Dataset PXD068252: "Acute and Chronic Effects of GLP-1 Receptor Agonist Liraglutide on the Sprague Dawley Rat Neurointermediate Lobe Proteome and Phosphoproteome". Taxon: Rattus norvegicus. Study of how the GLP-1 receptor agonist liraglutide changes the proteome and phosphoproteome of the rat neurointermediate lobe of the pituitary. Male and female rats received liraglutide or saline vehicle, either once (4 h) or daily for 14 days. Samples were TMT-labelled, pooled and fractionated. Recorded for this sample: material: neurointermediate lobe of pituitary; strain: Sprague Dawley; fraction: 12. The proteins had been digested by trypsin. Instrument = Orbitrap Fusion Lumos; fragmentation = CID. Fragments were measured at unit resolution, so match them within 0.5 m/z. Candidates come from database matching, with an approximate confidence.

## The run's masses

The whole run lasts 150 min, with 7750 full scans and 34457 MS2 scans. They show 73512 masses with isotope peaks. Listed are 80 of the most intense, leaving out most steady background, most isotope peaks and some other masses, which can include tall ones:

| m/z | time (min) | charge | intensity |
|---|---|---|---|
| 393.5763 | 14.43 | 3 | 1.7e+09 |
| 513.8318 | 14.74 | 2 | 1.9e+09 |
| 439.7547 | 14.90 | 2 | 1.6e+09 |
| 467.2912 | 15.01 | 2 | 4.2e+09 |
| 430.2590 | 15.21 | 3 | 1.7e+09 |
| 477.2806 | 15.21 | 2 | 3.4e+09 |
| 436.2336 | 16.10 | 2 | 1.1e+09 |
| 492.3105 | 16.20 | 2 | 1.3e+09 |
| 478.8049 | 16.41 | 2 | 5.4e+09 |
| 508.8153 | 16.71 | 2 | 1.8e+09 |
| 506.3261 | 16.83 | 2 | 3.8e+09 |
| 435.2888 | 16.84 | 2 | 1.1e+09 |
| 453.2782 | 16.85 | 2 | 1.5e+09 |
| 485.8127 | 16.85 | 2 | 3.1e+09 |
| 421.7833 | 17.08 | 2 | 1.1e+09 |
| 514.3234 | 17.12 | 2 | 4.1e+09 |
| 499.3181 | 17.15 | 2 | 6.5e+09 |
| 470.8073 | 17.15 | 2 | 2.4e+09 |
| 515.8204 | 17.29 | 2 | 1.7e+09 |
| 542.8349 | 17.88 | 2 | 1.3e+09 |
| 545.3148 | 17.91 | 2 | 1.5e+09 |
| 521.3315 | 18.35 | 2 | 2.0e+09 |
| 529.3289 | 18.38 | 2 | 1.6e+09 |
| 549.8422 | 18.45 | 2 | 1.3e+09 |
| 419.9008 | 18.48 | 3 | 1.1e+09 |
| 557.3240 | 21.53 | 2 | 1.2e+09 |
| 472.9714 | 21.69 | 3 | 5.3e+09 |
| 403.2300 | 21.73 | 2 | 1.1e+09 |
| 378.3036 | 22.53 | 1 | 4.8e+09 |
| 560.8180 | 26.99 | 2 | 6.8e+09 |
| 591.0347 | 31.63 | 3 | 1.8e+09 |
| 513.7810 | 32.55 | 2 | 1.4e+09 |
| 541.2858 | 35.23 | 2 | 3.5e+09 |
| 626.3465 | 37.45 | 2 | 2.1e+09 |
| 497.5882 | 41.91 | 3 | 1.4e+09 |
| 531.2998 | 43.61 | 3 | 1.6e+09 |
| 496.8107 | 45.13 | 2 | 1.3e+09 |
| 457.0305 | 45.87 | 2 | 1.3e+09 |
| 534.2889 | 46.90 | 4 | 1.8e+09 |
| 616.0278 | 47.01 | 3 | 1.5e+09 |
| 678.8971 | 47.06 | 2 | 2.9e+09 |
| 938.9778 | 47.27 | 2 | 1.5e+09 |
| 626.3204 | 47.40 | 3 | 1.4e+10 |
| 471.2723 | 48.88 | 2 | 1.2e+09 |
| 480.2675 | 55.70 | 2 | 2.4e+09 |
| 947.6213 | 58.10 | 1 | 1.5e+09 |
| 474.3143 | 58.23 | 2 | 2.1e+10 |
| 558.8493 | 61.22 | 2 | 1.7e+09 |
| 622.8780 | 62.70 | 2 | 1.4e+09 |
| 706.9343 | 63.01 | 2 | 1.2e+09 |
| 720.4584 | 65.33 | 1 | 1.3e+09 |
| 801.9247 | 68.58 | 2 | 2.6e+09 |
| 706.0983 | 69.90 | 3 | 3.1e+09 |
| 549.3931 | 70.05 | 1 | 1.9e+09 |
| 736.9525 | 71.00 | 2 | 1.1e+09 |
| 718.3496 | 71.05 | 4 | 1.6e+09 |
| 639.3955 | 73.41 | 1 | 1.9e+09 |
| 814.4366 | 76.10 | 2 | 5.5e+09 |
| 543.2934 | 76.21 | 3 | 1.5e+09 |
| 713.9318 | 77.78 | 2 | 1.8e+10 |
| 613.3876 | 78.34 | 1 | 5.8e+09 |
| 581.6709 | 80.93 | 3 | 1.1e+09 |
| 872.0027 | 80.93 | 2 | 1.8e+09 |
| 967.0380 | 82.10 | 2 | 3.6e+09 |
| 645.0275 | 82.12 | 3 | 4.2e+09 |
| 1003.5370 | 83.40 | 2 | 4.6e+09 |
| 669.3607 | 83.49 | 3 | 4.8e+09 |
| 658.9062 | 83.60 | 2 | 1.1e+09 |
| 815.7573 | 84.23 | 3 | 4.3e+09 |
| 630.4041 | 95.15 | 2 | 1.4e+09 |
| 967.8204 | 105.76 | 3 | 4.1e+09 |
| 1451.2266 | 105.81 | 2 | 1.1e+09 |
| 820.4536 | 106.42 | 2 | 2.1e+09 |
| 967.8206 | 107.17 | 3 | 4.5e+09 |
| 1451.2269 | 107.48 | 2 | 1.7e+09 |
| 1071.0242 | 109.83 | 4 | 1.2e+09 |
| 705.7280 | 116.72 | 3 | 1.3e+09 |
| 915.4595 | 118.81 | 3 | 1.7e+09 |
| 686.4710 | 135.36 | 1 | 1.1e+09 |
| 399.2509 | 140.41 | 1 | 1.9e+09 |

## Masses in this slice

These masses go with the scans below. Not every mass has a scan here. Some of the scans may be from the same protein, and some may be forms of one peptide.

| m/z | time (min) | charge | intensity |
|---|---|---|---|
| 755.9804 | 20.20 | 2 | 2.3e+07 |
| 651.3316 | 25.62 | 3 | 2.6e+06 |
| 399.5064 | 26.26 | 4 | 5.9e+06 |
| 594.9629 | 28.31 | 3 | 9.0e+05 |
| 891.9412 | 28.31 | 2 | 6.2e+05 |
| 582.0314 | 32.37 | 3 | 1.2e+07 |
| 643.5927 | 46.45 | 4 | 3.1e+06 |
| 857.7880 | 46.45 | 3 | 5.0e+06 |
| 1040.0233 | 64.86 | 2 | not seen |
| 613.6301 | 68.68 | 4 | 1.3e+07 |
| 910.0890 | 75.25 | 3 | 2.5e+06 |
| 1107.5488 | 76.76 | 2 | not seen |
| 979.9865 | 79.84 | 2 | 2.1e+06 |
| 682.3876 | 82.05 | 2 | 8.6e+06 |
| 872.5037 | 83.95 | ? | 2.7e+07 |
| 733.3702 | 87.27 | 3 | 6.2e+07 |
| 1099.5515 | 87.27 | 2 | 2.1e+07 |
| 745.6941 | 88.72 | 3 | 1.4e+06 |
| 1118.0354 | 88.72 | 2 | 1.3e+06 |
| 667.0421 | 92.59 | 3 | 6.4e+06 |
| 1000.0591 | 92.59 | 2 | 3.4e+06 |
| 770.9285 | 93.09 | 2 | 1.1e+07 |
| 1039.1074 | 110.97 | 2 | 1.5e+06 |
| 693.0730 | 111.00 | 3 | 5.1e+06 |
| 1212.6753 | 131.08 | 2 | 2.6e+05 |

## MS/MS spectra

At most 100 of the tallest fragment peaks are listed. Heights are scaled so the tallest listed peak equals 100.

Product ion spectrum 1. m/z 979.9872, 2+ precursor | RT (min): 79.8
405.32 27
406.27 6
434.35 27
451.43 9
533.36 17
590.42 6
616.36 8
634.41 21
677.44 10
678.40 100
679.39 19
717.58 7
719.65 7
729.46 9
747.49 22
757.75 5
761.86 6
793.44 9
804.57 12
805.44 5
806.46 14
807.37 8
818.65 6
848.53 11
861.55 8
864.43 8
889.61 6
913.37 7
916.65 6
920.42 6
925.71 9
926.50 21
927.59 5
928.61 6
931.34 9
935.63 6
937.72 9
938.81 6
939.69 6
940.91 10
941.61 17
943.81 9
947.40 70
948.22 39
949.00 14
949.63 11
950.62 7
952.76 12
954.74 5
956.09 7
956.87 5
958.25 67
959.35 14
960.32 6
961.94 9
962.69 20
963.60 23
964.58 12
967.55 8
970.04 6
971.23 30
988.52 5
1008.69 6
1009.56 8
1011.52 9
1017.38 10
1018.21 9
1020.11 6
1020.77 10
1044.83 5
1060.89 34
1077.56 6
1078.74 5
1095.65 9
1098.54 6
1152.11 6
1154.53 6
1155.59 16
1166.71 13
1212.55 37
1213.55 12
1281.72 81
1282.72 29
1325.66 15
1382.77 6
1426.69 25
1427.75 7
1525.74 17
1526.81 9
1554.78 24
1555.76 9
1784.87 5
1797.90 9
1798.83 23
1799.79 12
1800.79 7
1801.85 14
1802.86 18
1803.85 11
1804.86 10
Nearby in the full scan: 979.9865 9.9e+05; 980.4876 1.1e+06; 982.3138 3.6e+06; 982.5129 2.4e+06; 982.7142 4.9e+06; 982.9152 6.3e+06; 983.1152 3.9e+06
Top hit: (tmtpro)-EVTLGGSFADTGDTER (almost certain)
Protein: Aftiphilin (Aftph, A0A8I5ZX25)
Ion assignments: y3 (405.32), y6 (678.40), y7 (793.44), y8 (864.43), y9 (1011.52), y10 (1098.54), y11 (1155.59), y12 (1212.55), y13 (1325.66), y14 (1426.69), y15 (1525.74), b1 (434.35), b2 (533.36), b3 (634.41), b4 (747.49), b5 (804.57), b6 (861.55), b8 (1095.65), b9 (1166.71), b10 (1281.72), b11 (1382.77), b13 (1554.78), b15 (1784.87), b3-H2O (616.36), b4-H2O (729.46), b8-H2O (1077.56), p-H2O++ (971.23), y6 M+1 (679.39), b5 M+1 (805.44), b8-H2O M+1 (1078.74), y12 M+1 (1213.55), b10 M+1 (1282.72), y14 M+1 (1427.75), y15 M+1 (1526.81), b13 M+1 (1555.76)

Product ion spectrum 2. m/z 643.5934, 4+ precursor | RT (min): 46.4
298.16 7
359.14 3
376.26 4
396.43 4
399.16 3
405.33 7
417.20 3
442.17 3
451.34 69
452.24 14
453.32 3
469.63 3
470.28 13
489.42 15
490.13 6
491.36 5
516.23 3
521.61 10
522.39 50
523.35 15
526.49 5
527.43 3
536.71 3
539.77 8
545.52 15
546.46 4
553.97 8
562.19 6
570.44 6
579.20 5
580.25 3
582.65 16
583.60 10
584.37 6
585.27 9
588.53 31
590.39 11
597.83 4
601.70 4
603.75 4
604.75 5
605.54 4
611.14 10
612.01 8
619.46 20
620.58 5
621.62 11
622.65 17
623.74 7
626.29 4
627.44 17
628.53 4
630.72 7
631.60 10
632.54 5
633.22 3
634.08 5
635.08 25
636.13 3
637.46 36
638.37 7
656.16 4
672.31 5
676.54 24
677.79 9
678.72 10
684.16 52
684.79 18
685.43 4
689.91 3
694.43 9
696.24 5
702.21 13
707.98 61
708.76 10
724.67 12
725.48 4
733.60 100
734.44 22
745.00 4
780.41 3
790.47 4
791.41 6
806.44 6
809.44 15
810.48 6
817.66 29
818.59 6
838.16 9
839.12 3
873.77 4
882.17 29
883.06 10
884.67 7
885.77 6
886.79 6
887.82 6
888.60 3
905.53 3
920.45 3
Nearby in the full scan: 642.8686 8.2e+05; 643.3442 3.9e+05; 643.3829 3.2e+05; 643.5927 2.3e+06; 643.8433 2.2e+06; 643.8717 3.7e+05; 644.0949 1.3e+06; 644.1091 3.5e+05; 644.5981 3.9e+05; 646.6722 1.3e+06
Top hit: (tmtpro)-ADAGK(tmtpro)DANNPAEDGDAK(tmtpro) (almost certain)
Protein: Non-histone chromosomal protein HMG-17 (Hmgn2, P18437)
Ion assignments: y1 (451.34), y2 (522.39), y3 (637.46), y4 (694.43), y5 (809.44), y9++ (611.14), b1 (376.26), b8++ (676.54), b9++ (733.60), b11++ (817.66), b12++ (882.17), y5-H2O (791.41), y6-H2O (920.45), b4 or b7++ (619.46), y1 M+1 (452.24), y2 M+1 (523.35), y3 M+1 (638.37), y5 M+1 (810.48)

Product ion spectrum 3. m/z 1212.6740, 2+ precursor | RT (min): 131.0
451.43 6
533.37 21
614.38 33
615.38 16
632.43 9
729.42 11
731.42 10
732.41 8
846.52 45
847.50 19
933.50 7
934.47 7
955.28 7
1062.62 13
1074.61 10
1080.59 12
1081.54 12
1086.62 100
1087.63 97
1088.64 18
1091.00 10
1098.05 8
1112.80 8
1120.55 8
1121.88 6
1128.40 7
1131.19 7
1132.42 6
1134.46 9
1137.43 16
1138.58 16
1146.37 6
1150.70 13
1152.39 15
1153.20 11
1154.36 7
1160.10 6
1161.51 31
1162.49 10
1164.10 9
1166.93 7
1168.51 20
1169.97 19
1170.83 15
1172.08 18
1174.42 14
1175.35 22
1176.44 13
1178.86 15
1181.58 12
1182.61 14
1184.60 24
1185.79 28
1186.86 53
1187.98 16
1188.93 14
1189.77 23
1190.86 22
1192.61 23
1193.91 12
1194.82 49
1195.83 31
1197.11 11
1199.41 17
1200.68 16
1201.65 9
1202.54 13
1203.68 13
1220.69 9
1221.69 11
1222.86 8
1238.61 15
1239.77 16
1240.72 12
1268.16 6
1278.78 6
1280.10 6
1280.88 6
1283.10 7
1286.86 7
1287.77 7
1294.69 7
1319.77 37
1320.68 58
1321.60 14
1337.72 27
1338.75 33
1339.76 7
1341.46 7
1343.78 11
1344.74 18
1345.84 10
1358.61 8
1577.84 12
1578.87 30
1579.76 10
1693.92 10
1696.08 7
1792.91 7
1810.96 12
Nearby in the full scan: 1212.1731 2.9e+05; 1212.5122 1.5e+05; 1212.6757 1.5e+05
Top hit: (tmtpro)-LDVVDSFGTVPFLDYK(tmtpro) selected as M+1 (almost certain)
Protein: Plexin C1 (Plxnc1, A0A8I5ZKT8)
Ion assignments: y1 (451.43), y2 (614.38), y3 (729.42), y6 (1086.62), y7 (1185.79), y8 (1286.86), y9 (1343.78), y11 (1577.84), b2 (533.37), b3 (632.43), b4 (731.42), b5 (846.52), b6 (933.50), b7 (1080.59), b9 (1238.61), b10 (1337.72), b7-H2O (1062.62), b9-H2O (1220.69), b10-H2O (1319.77), b14-NH3 (1792.91), y2 M+1 (615.38), b5 M+1 (847.50), y8 M+1 (1287.77)

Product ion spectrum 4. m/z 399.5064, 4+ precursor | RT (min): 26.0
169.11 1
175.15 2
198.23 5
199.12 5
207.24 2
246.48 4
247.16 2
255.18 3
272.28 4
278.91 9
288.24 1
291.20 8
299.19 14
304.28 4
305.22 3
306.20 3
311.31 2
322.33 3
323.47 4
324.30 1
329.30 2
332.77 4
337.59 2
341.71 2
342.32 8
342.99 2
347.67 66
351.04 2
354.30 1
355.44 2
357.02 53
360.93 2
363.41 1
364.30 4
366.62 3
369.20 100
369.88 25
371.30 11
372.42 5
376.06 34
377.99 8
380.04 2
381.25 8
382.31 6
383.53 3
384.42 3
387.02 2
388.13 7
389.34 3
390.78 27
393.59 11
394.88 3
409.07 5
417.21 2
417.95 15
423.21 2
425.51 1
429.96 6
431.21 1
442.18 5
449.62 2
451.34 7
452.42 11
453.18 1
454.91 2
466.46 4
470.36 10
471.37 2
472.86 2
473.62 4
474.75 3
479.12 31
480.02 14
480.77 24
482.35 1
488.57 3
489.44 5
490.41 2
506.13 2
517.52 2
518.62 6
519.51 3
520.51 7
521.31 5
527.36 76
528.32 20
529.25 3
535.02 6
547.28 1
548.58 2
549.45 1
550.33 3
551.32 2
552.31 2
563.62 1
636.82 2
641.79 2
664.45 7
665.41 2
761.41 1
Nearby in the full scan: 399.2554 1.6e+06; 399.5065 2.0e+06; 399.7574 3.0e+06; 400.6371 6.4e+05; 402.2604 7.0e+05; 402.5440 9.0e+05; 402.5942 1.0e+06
Top hit: (tmtpro)-K(tmtpro)PPHGVVPR (almost certain)
Protein: Complement C2 (C2, A0A8J8YKQ8)
Ion assignments: y2 (272.28), y3 (371.30), y4 (470.36), y5 (527.36), y6 (664.45), b1++ (369.20), b2++ (417.95), b4+++ (357.02), b5+++ (376.06), y4 M+1 (471.37), y5 M+1 (528.32), y6 M+1 (665.41)

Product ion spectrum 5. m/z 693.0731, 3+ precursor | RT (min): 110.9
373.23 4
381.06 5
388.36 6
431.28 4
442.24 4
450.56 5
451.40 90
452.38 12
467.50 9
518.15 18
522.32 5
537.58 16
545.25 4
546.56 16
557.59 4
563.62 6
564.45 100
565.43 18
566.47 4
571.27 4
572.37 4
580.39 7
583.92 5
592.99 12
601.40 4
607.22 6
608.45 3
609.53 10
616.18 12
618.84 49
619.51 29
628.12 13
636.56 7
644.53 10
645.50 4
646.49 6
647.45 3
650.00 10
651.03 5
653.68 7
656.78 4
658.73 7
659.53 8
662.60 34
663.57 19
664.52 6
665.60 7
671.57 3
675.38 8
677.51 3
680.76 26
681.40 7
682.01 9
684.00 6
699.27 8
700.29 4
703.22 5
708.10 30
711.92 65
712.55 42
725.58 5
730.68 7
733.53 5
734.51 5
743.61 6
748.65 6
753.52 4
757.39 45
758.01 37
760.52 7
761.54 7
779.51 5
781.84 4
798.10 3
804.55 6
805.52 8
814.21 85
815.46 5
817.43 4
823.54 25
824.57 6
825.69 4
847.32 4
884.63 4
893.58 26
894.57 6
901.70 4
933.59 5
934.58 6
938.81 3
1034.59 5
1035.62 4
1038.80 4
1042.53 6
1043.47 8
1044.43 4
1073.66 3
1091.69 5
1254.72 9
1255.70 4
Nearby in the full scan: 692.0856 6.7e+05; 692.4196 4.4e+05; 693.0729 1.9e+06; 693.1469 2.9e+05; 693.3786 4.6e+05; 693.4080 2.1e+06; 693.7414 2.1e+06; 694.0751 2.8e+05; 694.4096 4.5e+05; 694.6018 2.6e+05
Top hit: (tmtpro)-LLTFNPTYC(cam)VLK(tmtpro) (almost certain)
Protein: Ubiquitin conjugation factor E4 A (Ube4a, Q6P7A2)
Ion assignments: y1 (451.40), y2 (564.45), y4 (823.54), y7++ (592.99), y8++ (650.00), b4 (779.51), b5 (893.58), b7 (1091.69), b7++ (546.56), b8 (1254.72), b8++ (628.12), b9++ (708.10), b10++ (757.39), b11++ (814.21), y3-NH3 (646.49), b7-H2O++ (537.58), b8-H2O++ (618.84), y1 M+1 (452.38), y2 M+1 (565.43), y3-NH3 M+1 (647.45), y4 M+1 (824.57), b5 M+1 (894.57), b8 M+1 (1255.70)

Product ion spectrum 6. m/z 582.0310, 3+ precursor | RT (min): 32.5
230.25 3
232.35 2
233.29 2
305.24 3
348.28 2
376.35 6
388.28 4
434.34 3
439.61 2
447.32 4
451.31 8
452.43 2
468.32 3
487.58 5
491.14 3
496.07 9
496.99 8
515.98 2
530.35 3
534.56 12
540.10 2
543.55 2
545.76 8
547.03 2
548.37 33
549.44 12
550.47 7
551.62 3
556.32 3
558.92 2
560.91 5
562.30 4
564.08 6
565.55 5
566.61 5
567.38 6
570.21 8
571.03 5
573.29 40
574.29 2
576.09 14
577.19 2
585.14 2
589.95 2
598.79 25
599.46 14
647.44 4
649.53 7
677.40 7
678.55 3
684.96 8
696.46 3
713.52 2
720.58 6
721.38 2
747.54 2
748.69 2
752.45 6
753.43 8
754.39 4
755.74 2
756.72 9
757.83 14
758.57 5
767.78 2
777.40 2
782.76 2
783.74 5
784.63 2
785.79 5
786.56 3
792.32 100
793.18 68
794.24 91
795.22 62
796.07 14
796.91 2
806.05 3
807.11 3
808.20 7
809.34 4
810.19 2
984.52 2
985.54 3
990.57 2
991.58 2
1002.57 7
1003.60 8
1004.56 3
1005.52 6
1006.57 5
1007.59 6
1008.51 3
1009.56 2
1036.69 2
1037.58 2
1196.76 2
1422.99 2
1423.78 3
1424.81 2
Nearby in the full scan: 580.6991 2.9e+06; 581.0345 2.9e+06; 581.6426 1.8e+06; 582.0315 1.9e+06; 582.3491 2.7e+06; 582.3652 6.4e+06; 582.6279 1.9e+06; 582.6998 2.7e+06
Top hit: (tmtpro)-AATESK(tmtpro)PK(tmtpro) (highly likely)
Protein: Microtubule-associated protein 1B (Map1b, P15205)
Ion assignments: y1 (451.31), y4++ (534.56), y6++ (649.53), y7++ (684.96), b1 (376.35), b2 (447.32), b4 (677.40), b7++ (647.44), y1-NH3 (434.34), y2 or b3 (548.37), y5++ or b6++ (598.79), p-H2O+++ (576.09), y1 M+1 (452.43), b4 M+1 (678.55)

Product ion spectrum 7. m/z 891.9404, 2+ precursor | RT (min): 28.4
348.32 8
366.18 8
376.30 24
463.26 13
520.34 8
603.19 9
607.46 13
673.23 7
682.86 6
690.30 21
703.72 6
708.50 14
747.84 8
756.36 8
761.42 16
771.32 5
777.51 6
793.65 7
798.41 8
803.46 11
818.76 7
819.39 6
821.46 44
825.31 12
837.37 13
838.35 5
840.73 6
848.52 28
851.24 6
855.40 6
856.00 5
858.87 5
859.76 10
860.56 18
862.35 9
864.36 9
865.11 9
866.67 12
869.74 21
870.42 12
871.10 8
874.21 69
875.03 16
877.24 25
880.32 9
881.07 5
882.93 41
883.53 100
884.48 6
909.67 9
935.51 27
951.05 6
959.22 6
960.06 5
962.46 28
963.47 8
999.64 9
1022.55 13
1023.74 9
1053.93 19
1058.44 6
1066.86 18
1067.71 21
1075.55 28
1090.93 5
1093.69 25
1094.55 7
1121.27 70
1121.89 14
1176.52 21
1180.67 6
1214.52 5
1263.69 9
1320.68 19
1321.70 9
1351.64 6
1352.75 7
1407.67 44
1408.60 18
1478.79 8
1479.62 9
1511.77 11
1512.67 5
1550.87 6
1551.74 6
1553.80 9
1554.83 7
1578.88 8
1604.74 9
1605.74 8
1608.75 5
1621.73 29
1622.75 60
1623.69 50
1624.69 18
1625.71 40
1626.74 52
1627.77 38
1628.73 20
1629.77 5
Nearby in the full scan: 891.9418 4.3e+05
Top hit: (tmtpro)-ASGSTLNSASGNC(cam)PR (almost certain)
Protein: DDB1- and CUL4-associated factor 5 (Dcaf5, A6HCI8)
Ion assignments: y5 (603.19), y6 (690.30), y7 (761.42), y8 (848.52), y9 (962.46), y10 (1075.55), y11 (1176.52), y12 (1263.69), y13 (1320.68), y14 (1407.67), b1 (376.30), b2 (463.26), b3 (520.34), b4 (607.46), b5 (708.50), b6 (821.46), b7 (935.51), b8 (1022.55), b9 (1093.69), b10 (1180.67), b12 (1351.64), b13 (1511.77), b14 (1608.75), y6-NH3 (673.23), y10-NH3 (1058.44), b6-H2O (803.46), a1 (348.32), a6 (793.65), p-H2O++ (882.93), y9 M+1 (963.47), b8 M+1 (1023.74), b9 M+1 (1094.55), y13 M+1 (1321.70), y14 M+1 (1408.60), b13 M+1 (1512.67)

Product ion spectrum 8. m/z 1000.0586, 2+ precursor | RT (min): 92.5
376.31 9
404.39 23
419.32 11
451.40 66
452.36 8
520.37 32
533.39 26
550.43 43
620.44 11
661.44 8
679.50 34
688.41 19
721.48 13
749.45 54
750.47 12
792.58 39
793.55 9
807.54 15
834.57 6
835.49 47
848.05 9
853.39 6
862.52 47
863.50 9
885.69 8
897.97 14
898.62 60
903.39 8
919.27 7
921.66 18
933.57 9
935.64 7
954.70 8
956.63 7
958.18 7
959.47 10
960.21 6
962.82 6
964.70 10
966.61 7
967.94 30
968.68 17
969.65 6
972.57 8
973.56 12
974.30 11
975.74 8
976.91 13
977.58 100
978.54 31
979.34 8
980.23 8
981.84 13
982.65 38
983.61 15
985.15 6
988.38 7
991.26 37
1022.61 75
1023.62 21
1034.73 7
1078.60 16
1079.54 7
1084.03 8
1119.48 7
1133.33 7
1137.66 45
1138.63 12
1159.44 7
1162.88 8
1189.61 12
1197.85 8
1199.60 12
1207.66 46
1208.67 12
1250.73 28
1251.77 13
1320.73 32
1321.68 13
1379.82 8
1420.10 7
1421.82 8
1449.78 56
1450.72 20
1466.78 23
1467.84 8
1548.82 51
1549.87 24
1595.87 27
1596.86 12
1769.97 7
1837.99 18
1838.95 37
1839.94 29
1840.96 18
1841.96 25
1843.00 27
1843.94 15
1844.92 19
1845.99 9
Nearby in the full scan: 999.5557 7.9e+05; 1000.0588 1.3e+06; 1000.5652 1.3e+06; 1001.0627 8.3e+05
Top hit: (tmtpro)-VESEIDTELEVK(tmtpro) (almost certain)
Protein: Plexin C1 (Plxnc1, A0A8I5ZKT8)
Ion assignments: y1 (451.40), y2 (550.43), y3 (679.50), y4 (792.58), y5 (921.66), y6 (1022.61), y7 (1137.66), y8 (1250.73), y9 (1379.82), y10 (1466.78), y11 (1595.87), b1 (404.39), b2 (533.39), b3 (620.44), b4 (749.45), b5 (862.52), b6 (977.58), b7 (1078.60), b8 (1207.66), b9 (1320.73), b10 (1449.78), b11 (1548.82), y3-H2O (661.44), b6-H2O (959.47), b8-H2O (1189.61), a1 (376.31), a4 (721.48), a5 (834.57), a10 (1421.82), p-H2O++ (991.26), y1 M+1 (452.36), b4 M+1 (750.47), y4 M+1 (793.55), b5 M+1 (863.50), b6 M+1 (978.54), y6 M+1 (1023.62), b7 M+1 (1079.54), y7 M+1 (1138.63), b8 M+1 (1208.67), y8 M+1 (1251.77), b9 M+1 (1321.68), b10 M+1 (1450.72), y10 M+1 (1467.84), b11 M+1 (1549.87), y11 M+1 (1596.86)

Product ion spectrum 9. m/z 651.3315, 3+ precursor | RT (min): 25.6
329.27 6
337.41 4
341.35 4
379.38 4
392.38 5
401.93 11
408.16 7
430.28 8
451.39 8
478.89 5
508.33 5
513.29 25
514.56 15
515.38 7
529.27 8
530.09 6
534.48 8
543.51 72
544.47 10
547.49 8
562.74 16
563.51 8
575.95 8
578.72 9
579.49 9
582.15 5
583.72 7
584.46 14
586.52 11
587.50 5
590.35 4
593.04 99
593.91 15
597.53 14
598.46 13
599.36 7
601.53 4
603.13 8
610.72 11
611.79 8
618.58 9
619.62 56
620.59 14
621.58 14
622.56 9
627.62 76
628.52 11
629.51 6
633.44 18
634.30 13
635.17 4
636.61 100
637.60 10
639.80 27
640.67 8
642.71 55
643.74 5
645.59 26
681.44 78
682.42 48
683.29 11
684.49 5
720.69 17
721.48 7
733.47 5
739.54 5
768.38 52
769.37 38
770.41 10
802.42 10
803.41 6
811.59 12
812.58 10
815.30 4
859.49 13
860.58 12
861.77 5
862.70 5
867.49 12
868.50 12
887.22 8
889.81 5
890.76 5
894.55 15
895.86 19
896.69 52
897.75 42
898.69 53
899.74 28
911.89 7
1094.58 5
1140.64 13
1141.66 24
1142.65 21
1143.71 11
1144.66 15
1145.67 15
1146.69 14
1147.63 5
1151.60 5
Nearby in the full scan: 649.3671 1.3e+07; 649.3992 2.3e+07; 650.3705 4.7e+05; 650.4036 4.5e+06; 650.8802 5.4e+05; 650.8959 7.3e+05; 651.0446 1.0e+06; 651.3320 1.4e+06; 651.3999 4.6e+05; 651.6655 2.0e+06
Top hit: (tmtpro)-SHGSEGPEVSPAPSPGR (almost certain)
Protein: GPRIN family member 3 (Gprin3, A0ABK0LZG4)
Ion assignments: y3 (329.27), y5 (513.29), y6 (584.46), y7 (681.44), y8 (768.38), y9 (867.49), y11++ (547.49), y12++ (575.95), b1 (392.38), b2 (529.27), b3 (586.52), b5 (802.42), b5++ (401.93), b6 (859.49), b6++ (430.28), b8++ (543.51), b9++ (593.04), b10++ (636.61), b12++ (720.69), b8-H2O++ (534.48), p-H2O+++ (645.59), b3 M+1 (587.50), b5 M+1 (803.41)

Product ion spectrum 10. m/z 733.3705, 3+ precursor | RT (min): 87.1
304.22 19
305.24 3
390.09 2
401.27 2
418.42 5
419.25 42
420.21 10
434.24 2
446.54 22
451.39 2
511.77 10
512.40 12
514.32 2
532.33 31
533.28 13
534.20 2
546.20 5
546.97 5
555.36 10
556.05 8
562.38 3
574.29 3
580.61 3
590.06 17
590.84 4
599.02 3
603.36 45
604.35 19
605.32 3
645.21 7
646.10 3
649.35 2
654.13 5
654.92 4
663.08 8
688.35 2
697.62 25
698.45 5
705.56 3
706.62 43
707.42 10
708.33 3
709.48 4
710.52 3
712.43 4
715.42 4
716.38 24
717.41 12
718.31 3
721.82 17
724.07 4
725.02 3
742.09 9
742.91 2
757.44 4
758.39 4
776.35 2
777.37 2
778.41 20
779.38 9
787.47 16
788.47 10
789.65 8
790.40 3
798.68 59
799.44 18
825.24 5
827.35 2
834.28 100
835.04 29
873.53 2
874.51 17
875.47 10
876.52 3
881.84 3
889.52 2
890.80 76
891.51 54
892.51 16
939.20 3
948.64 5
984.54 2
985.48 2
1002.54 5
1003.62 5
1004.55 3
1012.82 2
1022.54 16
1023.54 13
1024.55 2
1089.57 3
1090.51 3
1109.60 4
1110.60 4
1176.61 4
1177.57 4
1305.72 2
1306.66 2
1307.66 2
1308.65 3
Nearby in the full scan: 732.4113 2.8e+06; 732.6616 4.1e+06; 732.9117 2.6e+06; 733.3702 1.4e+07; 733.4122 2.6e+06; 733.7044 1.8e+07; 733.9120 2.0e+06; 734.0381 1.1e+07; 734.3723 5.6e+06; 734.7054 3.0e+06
Top hit: (tmtpro)-ASDAEIMSSQSALALDER (almost certain)
Protein: Microtubule-associated protein 1B (Map1b, P15205)
Ion assignments: y2 (304.22), y3 (419.25), y4 (532.33), y5 (603.36), y6 (716.38), y7 (787.47), y8 (874.51), y9 (1002.54), y10 (1089.57), y11 (1176.61), y12 (1307.66), b4 (649.35), b5 (778.41), b6 (891.51), b7 (1022.54), b7++ (511.77), b8 (1109.60), b8++ (555.36), b11++ (706.62), b12++ (742.09), b13++ (798.68), b14++ (834.28), b15++ (890.80), y9-H2O (984.54), b9-H2O++ (590.06), b10-H2O (1306.66), b11-H2O++ (697.62), y3 M+1 (420.21), y4 M+1 (533.28), y5 M+1 (604.35), y6 M+1 (717.41), b5 M+1 (779.38), y7 M+1 (788.47), y8 M+1 (875.47), b6 M+1 (892.51), b7 M+1 (1023.54)

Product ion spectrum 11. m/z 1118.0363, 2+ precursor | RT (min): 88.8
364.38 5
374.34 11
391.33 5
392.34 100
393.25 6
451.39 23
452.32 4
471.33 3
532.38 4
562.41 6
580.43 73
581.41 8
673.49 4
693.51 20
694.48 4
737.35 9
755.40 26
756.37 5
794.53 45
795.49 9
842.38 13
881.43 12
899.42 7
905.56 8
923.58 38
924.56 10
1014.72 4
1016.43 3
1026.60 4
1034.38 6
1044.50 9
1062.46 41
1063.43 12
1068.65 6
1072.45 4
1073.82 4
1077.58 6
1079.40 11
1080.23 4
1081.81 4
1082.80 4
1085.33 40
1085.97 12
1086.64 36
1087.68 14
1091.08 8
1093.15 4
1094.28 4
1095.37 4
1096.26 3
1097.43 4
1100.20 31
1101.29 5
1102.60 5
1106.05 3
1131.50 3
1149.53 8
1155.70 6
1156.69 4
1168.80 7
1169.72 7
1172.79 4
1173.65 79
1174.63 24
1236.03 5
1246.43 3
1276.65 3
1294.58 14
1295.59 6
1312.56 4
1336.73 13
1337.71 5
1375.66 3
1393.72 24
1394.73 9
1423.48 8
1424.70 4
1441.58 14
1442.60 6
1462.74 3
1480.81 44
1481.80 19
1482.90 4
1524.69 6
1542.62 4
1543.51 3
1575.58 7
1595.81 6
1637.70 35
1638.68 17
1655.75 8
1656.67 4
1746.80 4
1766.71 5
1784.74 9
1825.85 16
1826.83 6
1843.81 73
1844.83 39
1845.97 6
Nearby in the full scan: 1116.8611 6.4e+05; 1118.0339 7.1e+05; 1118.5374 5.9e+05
Top hit: (tmtpro)-SPC(triox)DSGYSYETIEK(tmtpro) (highly likely)
Protein: Microtubule-associated protein 1B (Map1b, P15205)
Ion assignments: y1 (451.39), y2 (580.43), y3 (693.51), y4 (794.53), y5 (923.58), y6 (1086.64), y7 (1173.65), y8 (1336.73), y9 (1393.72), y10 (1480.81), y11 (1595.81), y12 (1746.80), y13 (1843.81), b1 (392.34), b4 (755.40), b5 (842.38), b6 (899.42), b7 (1062.46), b8 (1149.53), b9 (1312.56), b10 (1441.58), b11 (1542.62), b12 (1655.75), b13 (1784.74), y2-H2O (562.41), y5-H2O (905.56), y6-H2O (1068.65), y7-H2O (1155.70), y9-H2O (1375.66), y10-H2O (1462.74), y13-H2O (1825.85), b2-H2O (471.33), b4-H2O (737.35), b6-H2O (881.43), b7-H2O (1044.50), b8-H2O (1131.50), b9-H2O (1294.58), b10-H2O (1423.48), b11-H2O (1524.69), b12-H2O (1637.70), b13-H2O (1766.71), a1 (364.38), b1 M+1 (393.25), y1 M+1 (452.32), y2 M+1 (581.41), y3 M+1 (694.48), b4 M+1 (756.37), y4 M+1 (795.49), y5 M+1 (924.56), b7 M+1 (1063.43), y6 M+1 (1087.68), y7 M+1 (1174.63), b9-H2O M+1 (1295.59), y8 M+1 (1337.71), y9 M+1 (1394.73), b10 M+1 (1442.60), y10 M+1 (1481.80), b11 M+1 (1543.51), b12-H2O M+1 (1638.68), b12 M+1 (1656.67), y13 M+1 (1844.83)

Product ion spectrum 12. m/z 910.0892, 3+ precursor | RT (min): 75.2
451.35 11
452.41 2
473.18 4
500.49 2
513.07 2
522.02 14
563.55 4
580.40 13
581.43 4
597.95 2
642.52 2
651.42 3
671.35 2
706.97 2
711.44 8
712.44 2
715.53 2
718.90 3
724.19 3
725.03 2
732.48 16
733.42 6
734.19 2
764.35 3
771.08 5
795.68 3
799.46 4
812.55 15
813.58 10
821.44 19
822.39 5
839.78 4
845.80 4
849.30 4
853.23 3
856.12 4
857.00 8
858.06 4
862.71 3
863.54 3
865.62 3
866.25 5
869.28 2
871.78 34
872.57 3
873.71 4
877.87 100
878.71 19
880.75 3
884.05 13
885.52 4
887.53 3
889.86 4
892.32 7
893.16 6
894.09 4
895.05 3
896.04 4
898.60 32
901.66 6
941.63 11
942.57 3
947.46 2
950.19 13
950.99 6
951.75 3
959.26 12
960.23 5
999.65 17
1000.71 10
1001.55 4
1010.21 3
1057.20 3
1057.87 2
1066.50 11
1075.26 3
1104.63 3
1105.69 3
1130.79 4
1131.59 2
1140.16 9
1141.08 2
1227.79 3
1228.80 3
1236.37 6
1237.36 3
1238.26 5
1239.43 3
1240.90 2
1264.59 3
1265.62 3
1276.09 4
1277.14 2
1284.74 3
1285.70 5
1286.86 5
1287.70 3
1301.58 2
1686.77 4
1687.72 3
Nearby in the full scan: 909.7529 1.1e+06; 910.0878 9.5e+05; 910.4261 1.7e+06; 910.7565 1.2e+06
Top hit: (tmtpro)-TTRS(ph)PDTSAYC(cam)YETMEK(tmtpro) (more likely than not); alternatively (tmtpro)-T(ph)TRSPDTSAYC(cam)YETMEK(tmtpro) (less likely); alternatively (tmtpro)-TTRSPDTS(ph)AYC(cam)YETMEK(tmtpro) (less likely); alternatively (tmtpro)-TT(ph)RSPDTSAYC(cam)YETMEK(tmtpro) (less likely)
Protein: Microtubule-associated protein 1B (Map1b, P15205)
Ion assignments, assuming the first: y1 (451.35), y2 (580.40), y3 (711.44), y4 (812.55), y5 (941.63), y6 (1104.63), y7 (1264.59), y11 (1686.77), b6++ (522.02), b9 (1301.58), b9++ (651.42), b13++ (959.26), b4-H3PO4 (732.48), y13++ or b13-H2O++ (950.19), p-H3PO4+++ (877.87), y1 M+1 (452.41), y2 M+1 (581.43), y3 M+1 (712.44), b4-H3PO4 M+1 (733.42), y4 M+1 (813.58), y5 M+1 (942.57), y6 M+1 (1105.69), y7 M+1 (1265.62), y11 M+1 (1687.72)

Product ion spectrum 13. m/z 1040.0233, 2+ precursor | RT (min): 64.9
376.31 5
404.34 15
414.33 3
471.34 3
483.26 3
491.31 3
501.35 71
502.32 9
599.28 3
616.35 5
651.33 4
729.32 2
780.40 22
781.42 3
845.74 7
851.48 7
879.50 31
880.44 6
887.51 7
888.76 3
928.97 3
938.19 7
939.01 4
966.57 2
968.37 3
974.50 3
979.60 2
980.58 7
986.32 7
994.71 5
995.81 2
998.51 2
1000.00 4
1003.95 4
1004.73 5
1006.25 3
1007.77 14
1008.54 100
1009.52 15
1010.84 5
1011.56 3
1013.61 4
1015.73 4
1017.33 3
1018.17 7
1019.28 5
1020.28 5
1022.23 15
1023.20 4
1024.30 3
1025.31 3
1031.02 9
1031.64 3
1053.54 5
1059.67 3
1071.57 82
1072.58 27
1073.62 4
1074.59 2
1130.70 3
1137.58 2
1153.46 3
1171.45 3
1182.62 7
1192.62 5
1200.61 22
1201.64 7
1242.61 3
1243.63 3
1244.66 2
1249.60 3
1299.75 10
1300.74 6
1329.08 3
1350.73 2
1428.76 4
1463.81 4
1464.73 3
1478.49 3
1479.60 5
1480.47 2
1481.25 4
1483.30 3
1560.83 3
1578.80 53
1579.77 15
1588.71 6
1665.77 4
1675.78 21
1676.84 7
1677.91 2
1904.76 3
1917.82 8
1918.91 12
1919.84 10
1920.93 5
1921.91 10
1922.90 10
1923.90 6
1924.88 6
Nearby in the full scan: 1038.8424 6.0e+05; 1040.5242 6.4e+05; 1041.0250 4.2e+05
Top hit: (tmtpro)-VSC(cam)EVEPSGTIDSPAAR (almost certain)
Protein: RAB2, member RAS oncogene family-like (Ralgdsl2, A0ABZ3NN63)
Ion assignments: y4 (414.33), y5 (501.35), y6 (616.35), y7 (729.32), y9 (887.51), y10 (974.50), y11 (1071.57), y12 (1200.61), y13 (1299.75), y14 (1428.76), y15 (1588.71), y16 (1675.78), b1 (404.34), b2 (491.31), b3 (651.33), b4 (780.40), b5 (879.50), b6 (1008.54), b8 (1192.62), b9 (1249.60), b10 (1350.73), b11 (1463.81), b12 (1578.80), b13 (1665.77), y5-H2O (483.26), y6-NH3 (599.28), y11-H2O (1053.54), y12-H2O (1182.62), b12-H2O (1560.83), a1 (376.31), a5 (851.48), a6 (980.58), p-H2O++ (1031.02), y5 M+1 (502.32), b4 M+1 (781.42), b5 M+1 (880.44), b6 M+1 (1009.52), y11 M+1 (1072.58), y12 M+1 (1201.64), y13 M+1 (1300.74), b11 M+1 (1464.73), b12 M+1 (1579.77), y16 M+1 (1676.84)

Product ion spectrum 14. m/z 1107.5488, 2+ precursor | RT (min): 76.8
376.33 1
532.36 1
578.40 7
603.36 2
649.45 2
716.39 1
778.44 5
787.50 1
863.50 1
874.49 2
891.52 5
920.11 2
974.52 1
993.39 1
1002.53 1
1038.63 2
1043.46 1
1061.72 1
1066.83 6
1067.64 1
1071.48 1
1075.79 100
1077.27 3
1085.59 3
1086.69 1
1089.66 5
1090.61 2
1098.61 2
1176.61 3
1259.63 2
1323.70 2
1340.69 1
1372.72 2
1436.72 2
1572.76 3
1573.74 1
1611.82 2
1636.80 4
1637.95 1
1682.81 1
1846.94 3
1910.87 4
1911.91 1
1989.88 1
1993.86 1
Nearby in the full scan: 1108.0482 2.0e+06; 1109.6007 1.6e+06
Compared with scan 10, this peptide measures about 15.99 Da heavier. Recurring here: scan 10's b5, b6, y4, y5, y7, y10 and y11.
Top hit: (tmtpro)-ASDAEIM(ox)SSQSALALDER (almost certain)
Protein: Microtubule-associated protein 1B (Map1b, P15205)
Ion assignments: y4 (532.36), y5 (603.36), y7 (787.50), y10 (1089.66), y11 (1176.61), y15 (1636.80), b1 (376.33), b3 (578.40), b5 (778.44), b6 (891.52), b10 (1340.69), b13 (1611.82), b16 (1910.87), p-H2O++ (1098.61), y10 M+1 (1090.61), y15 M+1 (1637.95), b16 M+1 (1911.91)

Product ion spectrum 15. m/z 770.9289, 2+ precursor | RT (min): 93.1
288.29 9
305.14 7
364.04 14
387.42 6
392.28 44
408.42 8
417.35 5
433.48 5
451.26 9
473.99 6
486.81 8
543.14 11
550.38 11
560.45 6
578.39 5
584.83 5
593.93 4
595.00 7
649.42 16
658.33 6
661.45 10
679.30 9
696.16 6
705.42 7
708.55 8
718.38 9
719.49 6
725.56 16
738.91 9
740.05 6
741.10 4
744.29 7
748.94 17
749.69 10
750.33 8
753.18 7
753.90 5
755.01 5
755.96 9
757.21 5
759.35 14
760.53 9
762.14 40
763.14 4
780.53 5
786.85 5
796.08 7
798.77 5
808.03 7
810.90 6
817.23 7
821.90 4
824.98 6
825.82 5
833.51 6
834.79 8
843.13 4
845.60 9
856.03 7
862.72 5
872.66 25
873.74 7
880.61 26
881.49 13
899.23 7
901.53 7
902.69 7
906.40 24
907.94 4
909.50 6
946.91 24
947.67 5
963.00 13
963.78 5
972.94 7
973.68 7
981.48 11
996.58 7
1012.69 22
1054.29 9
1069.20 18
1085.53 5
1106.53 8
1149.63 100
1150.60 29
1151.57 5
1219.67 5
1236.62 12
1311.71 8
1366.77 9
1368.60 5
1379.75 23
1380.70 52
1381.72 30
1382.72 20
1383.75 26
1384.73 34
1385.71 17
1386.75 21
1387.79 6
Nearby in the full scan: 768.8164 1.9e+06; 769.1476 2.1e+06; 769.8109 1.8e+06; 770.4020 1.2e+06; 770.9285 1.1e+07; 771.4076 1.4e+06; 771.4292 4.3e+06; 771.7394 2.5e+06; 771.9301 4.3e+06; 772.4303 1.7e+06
Top hit: (tmtpro)-SPATTALC(cam)LFR (almost certain)
Protein: Plexin C1 (Plxnc1, A0A8I5ZKT8)
Ion assignments: y5 (708.55), y7 (880.61), y8 (981.48), y10 (1149.63), b1 (392.28), b3 (560.45), b4 (661.45), b6 (833.51), b8 (1106.53), b9 (1219.67), b10 (1366.77), y2-NH3 (305.14), y3-H2O (417.35), y4-NH3 (578.39), p-H2O++ (762.14), y7 M+1 (881.49), y10 M+1 (1150.60)

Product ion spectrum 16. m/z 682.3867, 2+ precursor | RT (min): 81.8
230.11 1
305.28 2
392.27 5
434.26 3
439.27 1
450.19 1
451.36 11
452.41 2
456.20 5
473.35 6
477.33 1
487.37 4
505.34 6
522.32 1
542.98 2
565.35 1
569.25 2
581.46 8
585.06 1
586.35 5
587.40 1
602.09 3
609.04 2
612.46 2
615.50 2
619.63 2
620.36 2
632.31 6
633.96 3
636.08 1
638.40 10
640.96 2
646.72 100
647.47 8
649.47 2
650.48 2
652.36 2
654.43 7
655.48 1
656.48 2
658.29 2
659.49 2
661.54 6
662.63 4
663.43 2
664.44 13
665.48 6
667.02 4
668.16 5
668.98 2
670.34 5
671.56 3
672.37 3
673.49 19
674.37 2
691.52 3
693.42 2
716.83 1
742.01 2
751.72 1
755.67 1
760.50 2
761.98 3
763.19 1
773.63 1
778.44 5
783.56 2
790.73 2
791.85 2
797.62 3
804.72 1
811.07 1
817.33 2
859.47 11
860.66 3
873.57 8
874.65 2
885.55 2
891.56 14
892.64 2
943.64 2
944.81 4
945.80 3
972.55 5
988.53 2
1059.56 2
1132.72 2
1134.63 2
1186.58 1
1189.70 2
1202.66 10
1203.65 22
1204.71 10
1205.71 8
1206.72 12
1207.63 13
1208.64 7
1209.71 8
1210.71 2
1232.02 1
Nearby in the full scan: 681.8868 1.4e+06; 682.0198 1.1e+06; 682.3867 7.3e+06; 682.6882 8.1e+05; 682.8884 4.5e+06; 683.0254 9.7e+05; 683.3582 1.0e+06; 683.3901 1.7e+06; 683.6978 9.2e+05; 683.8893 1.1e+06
Top hit: (tmtpro)-SIWSLPNSR (almost certain)
Protein: Plexin C1 (Plxnc1, A0A8I5ZKT8)
Ion assignments: y4 (473.35), y5 (586.35), y7 (859.47), y8 (972.55), b1 (392.27), b2 (505.34), b3 (691.52), b4 (778.44), b5 (891.56), b6 (988.53), y4-NH3 (456.20), b2-H2O (487.37), b5-H2O (873.57), y5 M+1 (587.40), y7 M+1 (860.66), b5-H2O M+1 (874.65), b5 M+1 (892.64)

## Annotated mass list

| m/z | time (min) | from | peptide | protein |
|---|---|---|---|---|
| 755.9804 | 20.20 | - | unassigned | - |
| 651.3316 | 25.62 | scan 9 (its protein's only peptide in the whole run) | (tmtpro)-SHGSEGPEVSPAPSPGR | Gprin3 (rests on one peptide) |
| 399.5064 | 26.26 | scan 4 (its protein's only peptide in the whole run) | (tmtpro)-K(tmtpro)PPHGVVPR | Complement C2 (A0A8J8YKQ8) (rests on one peptide) |
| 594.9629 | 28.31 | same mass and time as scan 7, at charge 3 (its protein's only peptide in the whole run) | (tmtpro)-ASGSTLNSASGNC(cam)PR | Dcaf5 (rests on one peptide) |
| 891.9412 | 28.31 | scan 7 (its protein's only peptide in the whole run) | (tmtpro)-ASGSTLNSASGNC(cam)PR | Dcaf5 (rests on one peptide) |
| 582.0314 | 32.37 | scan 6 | (tmtpro)-AATESK(tmtpro)PK(tmtpro) | Map1b |
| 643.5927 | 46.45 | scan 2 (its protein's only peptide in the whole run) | (tmtpro)-ADAGK(tmtpro)DANNPAEDGDAK(tmtpro) | Hmgn2 (rests on one peptide) |
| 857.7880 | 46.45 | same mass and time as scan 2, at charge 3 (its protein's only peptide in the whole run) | (tmtpro)-ADAGK(tmtpro)DANNPAEDGDAK(tmtpro) | Hmgn2 (rests on one peptide) |
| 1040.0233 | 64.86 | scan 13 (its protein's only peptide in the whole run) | (tmtpro)-VSC(cam)EVEPSGTIDSPAAR | Ralgdsl2 (rests on one peptide) |
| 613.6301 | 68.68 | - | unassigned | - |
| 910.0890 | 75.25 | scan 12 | (tmtpro)-TTRS(ph)PDTSAYC(cam)YETMEK(tmtpro) (site uncertain) | Map1b |
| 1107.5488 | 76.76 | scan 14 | (tmtpro)-ASDAEIM(ox)SSQSALALDER | Map1b |
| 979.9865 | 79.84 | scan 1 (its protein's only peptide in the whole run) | (tmtpro)-EVTLGGSFADTGDTER | Aftph (rests on one peptide) |
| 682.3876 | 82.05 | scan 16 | (tmtpro)-SIWSLPNSR | Plxnc1 |
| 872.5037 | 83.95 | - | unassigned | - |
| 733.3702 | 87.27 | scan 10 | (tmtpro)-ASDAEIMSSQSALALDER | Map1b |
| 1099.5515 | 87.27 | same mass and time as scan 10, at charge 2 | (tmtpro)-ASDAEIMSSQSALALDER | Map1b |
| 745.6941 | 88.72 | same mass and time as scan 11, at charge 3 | (tmtpro)-SPC(triox)DSGYSYETIEK(tmtpro) | Map1b |
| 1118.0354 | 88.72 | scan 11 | (tmtpro)-SPC(triox)DSGYSYETIEK(tmtpro) | Map1b |
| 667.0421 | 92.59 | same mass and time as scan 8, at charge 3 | (tmtpro)-VESEIDTELEVK(tmtpro) | Plxnc1 |
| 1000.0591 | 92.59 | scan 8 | (tmtpro)-VESEIDTELEVK(tmtpro) | Plxnc1 |
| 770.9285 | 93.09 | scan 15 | (tmtpro)-SPATTALC(cam)LFR | Plxnc1 |
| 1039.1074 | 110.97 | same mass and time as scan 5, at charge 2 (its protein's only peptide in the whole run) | (tmtpro)-LLTFNPTYC(cam)VLK(tmtpro) | Ube4a (rests on one peptide) |
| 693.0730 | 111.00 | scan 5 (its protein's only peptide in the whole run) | (tmtpro)-LLTFNPTYC(cam)VLK(tmtpro) | Ube4a (rests on one peptide) |
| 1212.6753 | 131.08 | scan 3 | (tmtpro)-LDVVDSFGTVPFLDYK(tmtpro) selected as M+1 | Plxnc1 |

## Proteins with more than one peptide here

- Scans 3, 8, 15 and 16: 4 peptides of Plexin C1 (Plxnc1, A0A8I5ZKT8). These scans cover residues 507-517, 1042-1053, 1195-1210 and 1562-1570 of its 1759 residues.
- Scans 6, 10, 11, 12 and 14: 4 peptides of Microtubule-associated protein 1B (Map1b, P15205). These scans cover residues 624-631, 1470-1487, 1908-1921 and 2024-2040 of its 2461 residues.